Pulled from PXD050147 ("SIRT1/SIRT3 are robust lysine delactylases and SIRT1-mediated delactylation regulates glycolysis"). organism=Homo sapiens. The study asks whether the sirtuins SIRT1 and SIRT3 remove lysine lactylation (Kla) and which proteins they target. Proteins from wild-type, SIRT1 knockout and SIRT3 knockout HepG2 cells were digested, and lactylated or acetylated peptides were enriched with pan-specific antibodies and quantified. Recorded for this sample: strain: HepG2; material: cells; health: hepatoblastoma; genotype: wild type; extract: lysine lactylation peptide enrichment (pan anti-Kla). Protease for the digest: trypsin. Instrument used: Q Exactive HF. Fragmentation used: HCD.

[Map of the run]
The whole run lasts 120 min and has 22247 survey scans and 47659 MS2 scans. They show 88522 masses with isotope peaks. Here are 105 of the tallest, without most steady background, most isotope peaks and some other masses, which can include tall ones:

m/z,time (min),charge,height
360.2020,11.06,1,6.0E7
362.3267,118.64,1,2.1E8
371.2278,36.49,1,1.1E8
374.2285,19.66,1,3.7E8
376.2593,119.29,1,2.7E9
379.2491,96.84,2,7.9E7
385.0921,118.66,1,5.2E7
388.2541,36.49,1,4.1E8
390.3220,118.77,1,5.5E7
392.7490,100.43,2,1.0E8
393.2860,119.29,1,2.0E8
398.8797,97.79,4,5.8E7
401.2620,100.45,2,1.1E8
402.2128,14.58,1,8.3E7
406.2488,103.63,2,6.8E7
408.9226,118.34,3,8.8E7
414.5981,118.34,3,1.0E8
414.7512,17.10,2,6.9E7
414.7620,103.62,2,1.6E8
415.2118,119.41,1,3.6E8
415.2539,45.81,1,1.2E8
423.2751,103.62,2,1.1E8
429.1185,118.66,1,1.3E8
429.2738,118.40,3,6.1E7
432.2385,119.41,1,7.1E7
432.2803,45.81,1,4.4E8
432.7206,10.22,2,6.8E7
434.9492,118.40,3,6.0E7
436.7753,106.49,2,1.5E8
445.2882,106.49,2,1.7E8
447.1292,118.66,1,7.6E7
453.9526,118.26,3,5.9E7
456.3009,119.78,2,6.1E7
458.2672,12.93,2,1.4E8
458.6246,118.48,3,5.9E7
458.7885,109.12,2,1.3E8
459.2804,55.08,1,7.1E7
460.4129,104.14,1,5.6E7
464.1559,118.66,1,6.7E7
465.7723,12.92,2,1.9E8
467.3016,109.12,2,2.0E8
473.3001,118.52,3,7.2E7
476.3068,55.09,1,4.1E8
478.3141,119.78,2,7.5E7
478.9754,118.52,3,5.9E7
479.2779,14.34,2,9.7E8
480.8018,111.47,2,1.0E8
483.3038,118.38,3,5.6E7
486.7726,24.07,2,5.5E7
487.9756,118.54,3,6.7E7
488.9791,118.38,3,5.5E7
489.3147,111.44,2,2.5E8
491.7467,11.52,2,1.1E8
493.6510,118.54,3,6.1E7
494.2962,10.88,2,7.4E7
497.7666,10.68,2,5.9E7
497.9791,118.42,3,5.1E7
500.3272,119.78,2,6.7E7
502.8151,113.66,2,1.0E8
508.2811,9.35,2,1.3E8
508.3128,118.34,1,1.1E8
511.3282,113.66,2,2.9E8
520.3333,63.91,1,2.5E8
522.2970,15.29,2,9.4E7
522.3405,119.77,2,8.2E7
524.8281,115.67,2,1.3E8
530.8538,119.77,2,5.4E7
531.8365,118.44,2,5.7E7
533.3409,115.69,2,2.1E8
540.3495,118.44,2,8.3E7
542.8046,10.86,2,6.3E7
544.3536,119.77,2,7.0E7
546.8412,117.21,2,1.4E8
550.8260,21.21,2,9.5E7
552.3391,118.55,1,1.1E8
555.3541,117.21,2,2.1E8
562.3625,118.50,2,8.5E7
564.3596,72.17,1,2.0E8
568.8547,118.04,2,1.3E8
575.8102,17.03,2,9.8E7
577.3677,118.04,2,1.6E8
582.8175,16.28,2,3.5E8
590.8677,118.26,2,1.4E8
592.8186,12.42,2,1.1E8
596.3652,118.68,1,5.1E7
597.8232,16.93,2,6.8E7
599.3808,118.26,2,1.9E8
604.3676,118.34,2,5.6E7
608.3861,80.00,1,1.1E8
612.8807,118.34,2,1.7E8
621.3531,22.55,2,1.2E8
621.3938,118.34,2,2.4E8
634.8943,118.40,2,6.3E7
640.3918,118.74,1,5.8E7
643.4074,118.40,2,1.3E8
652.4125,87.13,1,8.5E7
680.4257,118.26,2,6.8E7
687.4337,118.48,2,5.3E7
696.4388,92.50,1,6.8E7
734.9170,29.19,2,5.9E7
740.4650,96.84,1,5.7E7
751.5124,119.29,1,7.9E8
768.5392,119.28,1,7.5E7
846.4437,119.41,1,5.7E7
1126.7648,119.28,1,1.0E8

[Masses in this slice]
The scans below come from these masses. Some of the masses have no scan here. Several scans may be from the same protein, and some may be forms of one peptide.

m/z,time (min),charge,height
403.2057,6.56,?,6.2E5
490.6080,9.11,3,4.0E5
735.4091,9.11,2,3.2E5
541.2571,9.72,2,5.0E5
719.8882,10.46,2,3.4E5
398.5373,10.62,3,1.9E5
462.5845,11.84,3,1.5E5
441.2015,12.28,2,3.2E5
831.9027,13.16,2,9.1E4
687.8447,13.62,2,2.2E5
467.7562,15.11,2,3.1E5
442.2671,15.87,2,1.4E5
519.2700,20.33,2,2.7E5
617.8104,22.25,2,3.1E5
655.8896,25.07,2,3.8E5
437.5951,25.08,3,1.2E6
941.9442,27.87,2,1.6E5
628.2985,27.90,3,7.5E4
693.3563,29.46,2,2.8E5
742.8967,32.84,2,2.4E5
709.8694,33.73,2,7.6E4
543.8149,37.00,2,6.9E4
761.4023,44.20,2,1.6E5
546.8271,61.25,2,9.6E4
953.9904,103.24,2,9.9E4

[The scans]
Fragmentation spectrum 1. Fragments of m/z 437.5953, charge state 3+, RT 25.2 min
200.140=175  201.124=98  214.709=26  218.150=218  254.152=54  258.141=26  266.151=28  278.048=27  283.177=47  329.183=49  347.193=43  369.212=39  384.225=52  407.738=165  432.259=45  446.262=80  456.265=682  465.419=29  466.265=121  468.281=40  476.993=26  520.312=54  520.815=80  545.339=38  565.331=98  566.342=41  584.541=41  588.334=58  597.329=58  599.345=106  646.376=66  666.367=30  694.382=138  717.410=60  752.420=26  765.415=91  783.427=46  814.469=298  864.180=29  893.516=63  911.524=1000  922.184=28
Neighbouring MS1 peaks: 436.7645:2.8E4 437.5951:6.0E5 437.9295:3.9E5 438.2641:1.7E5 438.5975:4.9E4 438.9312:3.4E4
Peak annotations: y2 +AK (218.15); y3 +E (347.19); y4 +V (446.26); y5 +K[+72.0211] (646.38); y6 +A (717.41); y7 +P (814.47); y7^2 (407.74); y8 +P (911.52); y8^2 (456.27); y9^2 +K (520.31); y11^2 +SA (599.35); b2 +LS (201.12); y2-H2O (200.14); y3-H2O (329.18); y8-H2O (893.52); b3-H2O (254.15); int PPA (266.15); int PAK[+72.0211] (369.21); int SAKP (384.23); int PPAK[+72.0211] (466.27); int PAK[+72.0211]V (468.28); int PPAK[+72.0211]V (565.33); int PAK[+72.0211]VE (597.33); int PPAK[+72.0211]VE (694.38)
Candidates, best first:
1. LSAKPPAK[+72.0211]VEAK	0.90

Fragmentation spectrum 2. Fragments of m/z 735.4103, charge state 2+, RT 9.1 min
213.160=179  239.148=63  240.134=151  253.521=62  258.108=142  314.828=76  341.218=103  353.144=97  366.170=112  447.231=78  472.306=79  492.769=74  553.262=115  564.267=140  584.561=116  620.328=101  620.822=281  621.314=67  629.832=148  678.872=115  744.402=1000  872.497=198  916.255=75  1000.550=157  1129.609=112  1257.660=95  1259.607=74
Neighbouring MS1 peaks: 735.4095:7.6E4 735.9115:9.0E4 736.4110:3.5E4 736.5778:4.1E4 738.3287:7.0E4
Peak annotations: y4 (447.23); y6 +PK[+72.0211] (744.40); y7 +K (872.50); y8 +Q (1000.55); y9 +E (1129.61); y10 +Q (1257.66); y11^2 +V (678.87); b2 +LV (213.16); b3 +Q (341.22); y10-H2O^2 (620.33); y10-NH3^2 (620.82); int QE (258.11)
Candidates, best first:
1. LVQEQKPK[+72.0211]GSQR	0.90

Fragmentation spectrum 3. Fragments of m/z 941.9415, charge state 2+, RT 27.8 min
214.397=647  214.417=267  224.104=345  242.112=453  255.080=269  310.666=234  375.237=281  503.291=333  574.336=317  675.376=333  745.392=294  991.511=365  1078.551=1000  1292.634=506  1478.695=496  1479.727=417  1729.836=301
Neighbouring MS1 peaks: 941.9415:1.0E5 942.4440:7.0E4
Peak annotations: y2 +K[+72.0211]R (375.24); y3 +Q (503.29); y4 +A (574.34); y5 +T (675.38); y8 +NTT (991.51); y9 +S (1078.55); y11 +DV (1292.63); y13 +GE (1478.70); b3 +GPS (242.11); b3-H2O (224.10)
Candidates, best first:
1. GPSYGEDVSNTTTAQK[+72.0211]R	0.90

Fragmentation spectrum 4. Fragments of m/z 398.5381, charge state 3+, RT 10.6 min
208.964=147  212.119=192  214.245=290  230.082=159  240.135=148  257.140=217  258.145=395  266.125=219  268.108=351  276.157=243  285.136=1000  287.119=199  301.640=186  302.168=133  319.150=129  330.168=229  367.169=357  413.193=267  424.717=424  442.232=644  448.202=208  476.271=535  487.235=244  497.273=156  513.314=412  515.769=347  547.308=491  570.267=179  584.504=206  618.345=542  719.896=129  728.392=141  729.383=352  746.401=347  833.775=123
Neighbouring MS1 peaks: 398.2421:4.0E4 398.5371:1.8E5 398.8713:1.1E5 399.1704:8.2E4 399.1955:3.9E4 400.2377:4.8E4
Peak annotations: y2 +EK (276.16); y3 +K[+72.0211] (476.27); y4 +A (547.31); y5 +A (618.35); y6 +Q (746.40); y7^2 +H (442.23); y8^2 +F (515.77); b3 +YFH (448.20); y2-H2O (258.15); y6-H2O (728.39); y6-NH3 (729.38); int FH-CO (257.14); int HQ (266.13); int FH (285.14); int K[+72.0211]E-CO (302.17); int K[+72.0211]E (330.17); int FHQ (413.19)
Candidates, best first:
1. YFHQAAK[+72.0211]EK	0.90

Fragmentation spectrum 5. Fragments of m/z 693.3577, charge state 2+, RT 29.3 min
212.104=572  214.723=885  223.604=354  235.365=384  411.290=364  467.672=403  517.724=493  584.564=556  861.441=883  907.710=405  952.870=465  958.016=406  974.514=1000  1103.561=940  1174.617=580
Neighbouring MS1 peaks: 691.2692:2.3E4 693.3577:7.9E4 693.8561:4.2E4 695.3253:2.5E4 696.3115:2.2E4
Peak annotations: y7 (861.44); y8 +L (974.51); y9 +E (1103.56); y10 +A (1174.62); b2 +NP (212.10)
Candidates, best first:
1. NPAELAEK[+72.0211]SQAR	0.35
2. something unlisted	0.65

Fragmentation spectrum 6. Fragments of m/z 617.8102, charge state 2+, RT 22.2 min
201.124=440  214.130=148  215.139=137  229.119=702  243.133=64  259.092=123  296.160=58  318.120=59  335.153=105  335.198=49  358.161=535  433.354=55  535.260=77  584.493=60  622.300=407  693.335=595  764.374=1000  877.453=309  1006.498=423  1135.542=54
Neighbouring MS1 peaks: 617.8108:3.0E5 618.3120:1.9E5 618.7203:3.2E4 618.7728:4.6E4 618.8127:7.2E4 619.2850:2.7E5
Peak annotations: y2 +C[+57.0215]R (335.15); y3 +K[+72.0211] (535.26); y4 +S (622.30); y5 +A (693.34); y6 +A (764.37); y7 +I (877.45); y8 +E (1006.50); y9 +E (1135.54); b2 +VE (229.12); b3 +E (358.16); y2-NH3 (318.12); a2 (201.12); int EI-CO (215.14); int EI (243.13); int EE (259.09)
Candidates, best first:
1. VEEIAASK[+72.0211]C[+57.0215]R	0.90

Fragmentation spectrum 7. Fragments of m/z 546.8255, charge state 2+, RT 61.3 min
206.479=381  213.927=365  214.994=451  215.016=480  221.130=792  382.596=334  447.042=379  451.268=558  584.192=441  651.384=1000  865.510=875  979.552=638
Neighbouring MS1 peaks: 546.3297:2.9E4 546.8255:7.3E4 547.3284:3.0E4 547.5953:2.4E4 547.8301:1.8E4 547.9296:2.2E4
Peak annotations: y3 +LYR (451.27); y4 +K[+72.0211] (651.38); y6 +TL (865.51); y7 +N (979.55)
Candidates, best first:
1. LNTLK[+72.0211]LYR	0.75
2. something unlisted	0.25

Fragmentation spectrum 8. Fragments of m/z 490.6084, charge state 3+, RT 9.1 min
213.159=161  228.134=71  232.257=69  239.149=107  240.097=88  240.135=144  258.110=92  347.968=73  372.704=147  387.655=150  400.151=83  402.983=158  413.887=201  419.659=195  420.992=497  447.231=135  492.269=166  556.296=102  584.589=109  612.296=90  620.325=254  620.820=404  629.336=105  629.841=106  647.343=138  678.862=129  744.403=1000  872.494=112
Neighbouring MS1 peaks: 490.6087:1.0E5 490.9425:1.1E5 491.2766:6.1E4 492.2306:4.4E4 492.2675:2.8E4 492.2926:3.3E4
The same neutral mass as scan 2, at another charge and at about the same time. The peaks in common include scan 2's b2, y4, y6, y7 and y11^2.
Peak annotations: y4 (447.23); y5 +K[+72.0211] (647.34); y6 +P (744.40); y6^2 (372.70); y7 +K (872.49); y10^2 +QEQ (629.34); y11^2 +V (678.86); b2 +LV (213.16); y8-NH3^2 (492.27); y9-H2O^2 (556.30); y10-H2O^2 (620.33); y10-NH3^2 (620.82); int VQ (228.13); int QE-H2O (240.10); int QE (258.11); y10^2 isotope (629.84)
Candidates, best first:
1. LVQEQKPK[+72.0211]GSQR	0.75
2. something unlisted	0.25

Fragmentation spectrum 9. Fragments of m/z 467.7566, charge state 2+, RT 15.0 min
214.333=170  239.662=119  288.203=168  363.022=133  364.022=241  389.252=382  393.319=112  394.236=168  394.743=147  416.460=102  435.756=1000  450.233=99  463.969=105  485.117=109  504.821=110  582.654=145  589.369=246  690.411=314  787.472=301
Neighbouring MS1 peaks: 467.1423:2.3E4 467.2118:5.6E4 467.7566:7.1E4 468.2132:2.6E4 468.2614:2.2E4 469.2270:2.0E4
Peak annotations: y2 +LR (288.20); y3 +T (389.25); y4 +K[+72.0211] (589.37); y5 +T (690.41); y6 +P (787.47); y6^2 (394.24); precursor-CH4SO^2 (435.76)
Candidates, best first:
1. M[+15.9949]PTK[+72.0211]TLR	0.75
2. something unlisted	0.25

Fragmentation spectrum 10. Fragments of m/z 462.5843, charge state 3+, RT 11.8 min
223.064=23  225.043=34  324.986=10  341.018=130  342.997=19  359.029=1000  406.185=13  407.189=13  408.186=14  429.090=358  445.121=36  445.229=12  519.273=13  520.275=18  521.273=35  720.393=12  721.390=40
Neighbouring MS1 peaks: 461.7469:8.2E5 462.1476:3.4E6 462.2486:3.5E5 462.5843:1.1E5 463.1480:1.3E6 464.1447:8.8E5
Peak annotations: none
Candidates, best first: not identified

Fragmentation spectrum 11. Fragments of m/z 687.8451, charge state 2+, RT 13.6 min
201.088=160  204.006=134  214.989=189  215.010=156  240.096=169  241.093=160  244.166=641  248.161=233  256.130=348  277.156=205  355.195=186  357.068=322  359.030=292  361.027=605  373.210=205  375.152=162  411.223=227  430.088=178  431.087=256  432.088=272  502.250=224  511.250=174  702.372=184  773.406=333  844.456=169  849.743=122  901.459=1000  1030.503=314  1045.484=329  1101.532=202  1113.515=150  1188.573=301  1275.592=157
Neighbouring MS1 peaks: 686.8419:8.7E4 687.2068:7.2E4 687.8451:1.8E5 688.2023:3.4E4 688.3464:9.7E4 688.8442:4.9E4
Peak annotations: y2 +PK (244.17); y3 +E (373.21); y4 +E (502.25); y5 +K[+72.0211] (702.37); y6 +A (773.41); y7 +A (844.46); y8 +G (901.46); y9 +E (1030.50); y10 +A (1101.53); y11 +S (1188.57); y12 +S (1275.59); y3-H2O (355.20); b3-H2O (256.13); b11-H2O (1113.52); int AE (201.09); int SSAE (375.15)
Candidates, best first:
1. VSSAEGAAK[+72.0211]EEPK	0.90

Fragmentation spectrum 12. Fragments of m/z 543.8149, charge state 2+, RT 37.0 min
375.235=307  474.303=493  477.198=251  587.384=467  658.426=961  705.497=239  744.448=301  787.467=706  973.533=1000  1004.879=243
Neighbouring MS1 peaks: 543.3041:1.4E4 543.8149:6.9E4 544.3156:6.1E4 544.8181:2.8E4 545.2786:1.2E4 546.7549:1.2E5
Peak annotations: y2 +K[+72.0211]R (375.24); y3 +V (474.30); y4 +I (587.38); y5 +A (658.43); y6 +E (787.47); y8 +GE (973.53)
Candidates, best first:
1. IGEEAIVK[+72.0211]R	0.90

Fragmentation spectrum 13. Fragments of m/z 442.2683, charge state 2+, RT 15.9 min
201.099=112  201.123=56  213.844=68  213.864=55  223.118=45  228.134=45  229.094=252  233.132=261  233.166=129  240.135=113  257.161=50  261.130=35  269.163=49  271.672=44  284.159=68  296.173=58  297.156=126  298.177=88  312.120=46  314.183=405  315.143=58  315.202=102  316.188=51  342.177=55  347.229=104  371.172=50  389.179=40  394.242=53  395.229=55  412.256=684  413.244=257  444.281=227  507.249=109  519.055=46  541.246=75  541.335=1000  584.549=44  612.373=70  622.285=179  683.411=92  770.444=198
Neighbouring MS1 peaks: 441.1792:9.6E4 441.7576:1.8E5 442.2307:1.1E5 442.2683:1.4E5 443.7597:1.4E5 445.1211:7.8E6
Peak annotations: y3 +PAK (315.20); y4 +P (412.26); y5 +K[+72.0211] (612.37); y6 +A (683.41); y7 +S (770.44); b2 +LS (201.12); y3-NH3 (298.18); y4-NH3 (395.23)
Candidates, best first:
1. LSAK[+72.0211]PPAK	0.75
2. something unlisted	0.25

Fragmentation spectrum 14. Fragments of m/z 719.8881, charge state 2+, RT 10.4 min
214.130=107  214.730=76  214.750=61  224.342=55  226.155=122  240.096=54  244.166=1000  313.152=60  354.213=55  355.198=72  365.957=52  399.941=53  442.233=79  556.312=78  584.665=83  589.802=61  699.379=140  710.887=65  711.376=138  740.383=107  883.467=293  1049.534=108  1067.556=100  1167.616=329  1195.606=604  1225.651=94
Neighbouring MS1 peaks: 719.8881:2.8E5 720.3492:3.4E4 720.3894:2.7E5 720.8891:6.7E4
Peak annotations: y2 +PK (244.17); y5 +PSQ (556.31); y7 +PS (740.38); y11 (1225.65); b2 +GR (214.13); b6 (699.38); b8 +PS (883.47); b8^2 (442.23); b10 +PS (1067.56); b11 +Q (1195.61); y2-H2O (226.16); y3-H2O (354.21); y3-NH3 (355.20); b10-H2O (1049.53); b11-NH3^2 (589.80); a11 (1167.62); precursor-H2O^2 (710.89); precursor-NH3^2 (711.38); int PSQ (313.15)
Candidates, best first:
1. GRPSK[+72.0211]TPSPSQPK	0.40
2. something unlisted	0.60

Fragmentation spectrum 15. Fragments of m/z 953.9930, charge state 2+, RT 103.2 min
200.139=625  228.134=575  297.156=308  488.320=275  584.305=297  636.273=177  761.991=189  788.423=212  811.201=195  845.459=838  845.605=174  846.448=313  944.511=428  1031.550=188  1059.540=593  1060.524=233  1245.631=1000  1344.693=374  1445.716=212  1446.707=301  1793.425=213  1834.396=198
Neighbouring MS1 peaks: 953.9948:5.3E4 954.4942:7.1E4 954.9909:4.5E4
Peak annotations: y3 +K[+72.0211]IR (488.32); y6 +GQD (788.42); y7 +G (845.46); y8 +V (944.51); y9 +D (1059.54); y10 +W (1245.63); y11 +V (1344.69); y12 +T (1445.72); b2 +NI (228.13); b3-H2O (297.16); a2 (200.14); y12 isotope (1446.71)
Candidates, best first:
1. NISFTVWDVGGQDK[+72.0211]IR	0.90

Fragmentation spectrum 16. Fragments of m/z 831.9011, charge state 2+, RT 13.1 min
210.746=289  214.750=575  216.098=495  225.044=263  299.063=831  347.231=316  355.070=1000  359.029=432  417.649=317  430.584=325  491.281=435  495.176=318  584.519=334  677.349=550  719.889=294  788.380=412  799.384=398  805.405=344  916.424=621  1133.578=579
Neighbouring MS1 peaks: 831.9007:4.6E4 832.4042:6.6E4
Peak annotations: y2 +K[+72.0211]K (347.23); y4 +GS (491.28); y6 +GE (677.35); y7 +Q (805.41); y10 +SLQ (1133.58); b3 +TGG (216.10); y7-NH3 (788.38); y8-NH3 (916.42)
Candidates, best first:
1. TGGADQSLQQGEGSK[+72.0211]K	0.35
2. TGGADQSLQQGEGSKK[+72.0211]	0.05
3. something unlisted	0.60
The doubt is over which residue is modified.

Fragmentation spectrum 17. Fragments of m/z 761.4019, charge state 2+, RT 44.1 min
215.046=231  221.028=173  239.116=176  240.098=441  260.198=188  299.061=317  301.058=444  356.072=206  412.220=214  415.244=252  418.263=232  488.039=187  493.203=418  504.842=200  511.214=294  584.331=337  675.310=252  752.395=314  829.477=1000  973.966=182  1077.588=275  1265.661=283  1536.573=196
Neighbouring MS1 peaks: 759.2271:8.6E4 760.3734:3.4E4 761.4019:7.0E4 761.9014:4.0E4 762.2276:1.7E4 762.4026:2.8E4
Peak annotations: y2 +LK (260.20); y4 +SA (418.26); y7 +PK[+72.0211]N (829.48); y7^2 (415.24); y9 +TF (1077.59); y11 +ST (1265.66); b2-H2O (239.12); b2-NH3 (240.10); b6-H2O (675.31); precursor-H2O^2 (752.40); int PK[+72.0211]N (412.22)
Candidates, best first:
1. QQSTTFPK[+72.0211]NSALK	0.40
2. something unlisted	0.60

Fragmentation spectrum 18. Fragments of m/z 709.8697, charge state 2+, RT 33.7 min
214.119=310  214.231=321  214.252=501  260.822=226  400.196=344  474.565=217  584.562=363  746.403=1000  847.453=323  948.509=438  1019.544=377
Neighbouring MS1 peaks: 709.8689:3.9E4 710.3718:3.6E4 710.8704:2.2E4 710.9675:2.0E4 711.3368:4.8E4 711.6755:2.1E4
Peak annotations: y6 (746.40); y7 +T (847.45); y8 +T (948.51); y9 +A (1019.54); b2 +VN (214.12); b3 +W (400.20)
Candidates, best first:
1. VNWATTPSSQK[+72.0211]K	0.35
2. something unlisted	0.65

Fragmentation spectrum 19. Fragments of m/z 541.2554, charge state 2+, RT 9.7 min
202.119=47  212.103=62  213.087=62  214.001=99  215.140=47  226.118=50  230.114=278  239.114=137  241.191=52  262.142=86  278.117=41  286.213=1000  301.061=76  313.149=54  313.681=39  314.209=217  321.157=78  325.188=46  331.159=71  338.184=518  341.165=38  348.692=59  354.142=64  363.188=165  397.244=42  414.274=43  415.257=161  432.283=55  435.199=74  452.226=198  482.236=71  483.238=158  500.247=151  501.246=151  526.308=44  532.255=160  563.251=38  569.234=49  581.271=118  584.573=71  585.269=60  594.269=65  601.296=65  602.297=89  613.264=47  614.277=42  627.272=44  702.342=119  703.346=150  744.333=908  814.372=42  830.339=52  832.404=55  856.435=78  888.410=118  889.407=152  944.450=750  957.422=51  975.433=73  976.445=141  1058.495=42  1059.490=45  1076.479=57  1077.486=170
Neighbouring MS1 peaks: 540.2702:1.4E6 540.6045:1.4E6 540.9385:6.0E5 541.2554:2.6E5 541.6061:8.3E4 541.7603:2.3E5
Peak annotations: y3 +NYR (452.23); y4 +E (581.27); y6 +K[+72.0211]Y (944.45); b2 +HK[+72.0211] (338.18); b3 +Y (501.25); b5 +EN (744.33); y3-NH3 (435.20); b2-NH3 (321.16); b3-H2O (483.24); b4-NH3 (613.26); precursor-H2O^2 (532.26)
Candidates, best first:
1. HK[+72.0211]YENYR	0.90

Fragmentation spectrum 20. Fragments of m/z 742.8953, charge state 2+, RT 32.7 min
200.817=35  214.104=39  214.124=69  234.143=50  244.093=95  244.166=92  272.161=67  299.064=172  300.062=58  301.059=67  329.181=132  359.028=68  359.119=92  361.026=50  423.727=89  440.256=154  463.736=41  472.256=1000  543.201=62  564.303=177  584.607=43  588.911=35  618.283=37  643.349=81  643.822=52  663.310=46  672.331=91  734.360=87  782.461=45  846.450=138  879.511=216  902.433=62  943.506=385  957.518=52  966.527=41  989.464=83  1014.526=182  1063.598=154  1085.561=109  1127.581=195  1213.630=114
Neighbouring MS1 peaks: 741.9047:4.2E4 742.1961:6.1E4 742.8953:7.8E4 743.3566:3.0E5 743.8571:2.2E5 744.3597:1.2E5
Peak annotations: y7 (643.35); y11 (957.52); y12 +G (1014.53); y13 +A (1085.56); b2 +K[+72.0211]A (272.16); b3 +G (329.18); b15 (1213.63); a2 (244.17)
Candidates, best first:
1. K[+72.0211]AGAAGGASVGGSGLPR	0.40
2. something unlisted	0.60

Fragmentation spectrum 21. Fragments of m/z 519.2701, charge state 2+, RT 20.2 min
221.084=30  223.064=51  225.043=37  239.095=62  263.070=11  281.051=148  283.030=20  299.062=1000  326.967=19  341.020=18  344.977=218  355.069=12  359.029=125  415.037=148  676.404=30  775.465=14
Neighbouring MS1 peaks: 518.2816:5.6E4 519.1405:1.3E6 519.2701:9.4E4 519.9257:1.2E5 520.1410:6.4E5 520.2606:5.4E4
Peak annotations: y5 (676.40); y6 +V (775.47); b2 +M[+15.9949]D (263.07)
Candidates, best first:
1. M[+15.9949]DVSK[+72.0211]ITR	0.35
2. something unlisted	0.65

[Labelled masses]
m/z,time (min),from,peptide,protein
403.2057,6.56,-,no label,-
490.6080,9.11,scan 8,LVQEQKPK[+72.0211]GSQR (uncertain),"PDS5B, if the peptide is right"
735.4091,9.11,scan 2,LVQEQKPK[+72.0211]GSQR,PDS5B
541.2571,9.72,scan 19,HK[+72.0211]YENYR,ZNF644
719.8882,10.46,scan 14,GRPSK[+72.0211]TPSPSQPK (only a guess),"PDS5B, if the peptide is right"
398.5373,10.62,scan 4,YFHQAAK[+72.0211]EK,ZNF644
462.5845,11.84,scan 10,no label,-
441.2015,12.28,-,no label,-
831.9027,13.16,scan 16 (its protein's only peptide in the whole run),TGGADQSLQQGEGSK[+72.0211]K (only a guess),"SRP19, if the peptide is right (rests on one peptide)"
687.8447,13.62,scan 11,VSSAEGAAK[+72.0211]EEPK,HMGN1
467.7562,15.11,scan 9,M[+15.9949]PTK[+72.0211]TLR (uncertain),"RPS20, if the peptide is right"
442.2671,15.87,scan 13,LSAK[+72.0211]PPAK (uncertain),"HMGN1, if the peptide is right"
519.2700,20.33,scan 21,M[+15.9949]DVSK[+72.0211]ITR (only a guess),"ZNF644, if the peptide is right"
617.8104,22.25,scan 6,VEEIAASK[+72.0211]C[+57.0215]R,RPL18A
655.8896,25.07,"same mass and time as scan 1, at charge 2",LSAKPPAK[+72.0211]VEAK,HMGN1
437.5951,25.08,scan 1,LSAKPPAK[+72.0211]VEAK,HMGN1
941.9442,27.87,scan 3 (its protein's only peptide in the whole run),GPSYGEDVSNTTTAQK[+72.0211]R,PML (rests on one peptide)
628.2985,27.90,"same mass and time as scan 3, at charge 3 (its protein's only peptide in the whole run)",GPSYGEDVSNTTTAQK[+72.0211]R,PML (rests on one peptide)
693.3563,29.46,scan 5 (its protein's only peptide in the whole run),NPAELAEK[+72.0211]SQAR (only a guess),"ATXN1L, if the peptide is right (rests on one peptide)"
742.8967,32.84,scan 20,K[+72.0211]AGAAGGASVGGSGLPR (only a guess),"ZBTB4, if the peptide is right"
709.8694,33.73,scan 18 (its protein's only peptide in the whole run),VNWATTPSSQK[+72.0211]K (only a guess),"TIAL1 (or a close relative), if the peptide is right (rests on one peptide)"
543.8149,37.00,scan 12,IGEEAIVK[+72.0211]R,ZBTB4
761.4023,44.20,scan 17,QQSTTFPK[+72.0211]NSALK (only a guess),"ZNF644, if the peptide is right"
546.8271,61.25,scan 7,LNTLK[+72.0211]LYR (uncertain),"ZBTB4, if the peptide is right"
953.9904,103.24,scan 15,NISFTVWDVGGQDK[+72.0211]IR,ARF1 (or a close relative)

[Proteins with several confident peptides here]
- Scans 1 and 11: 2 peptides of Non-histone chromosomal protein HMG-14 (HMGN1, P05114). These scans cover residues 6-18 and 24-35 of its 100 residues. Scan 13 may belong here too.
- Scans 4 and 19: 2 peptides of Zinc finger protein 644 (ZNF644, Q9H582). These scans cover residues 721-729 and 742-748 of its 1327 residues. Scans 17 and 21 may belong here too.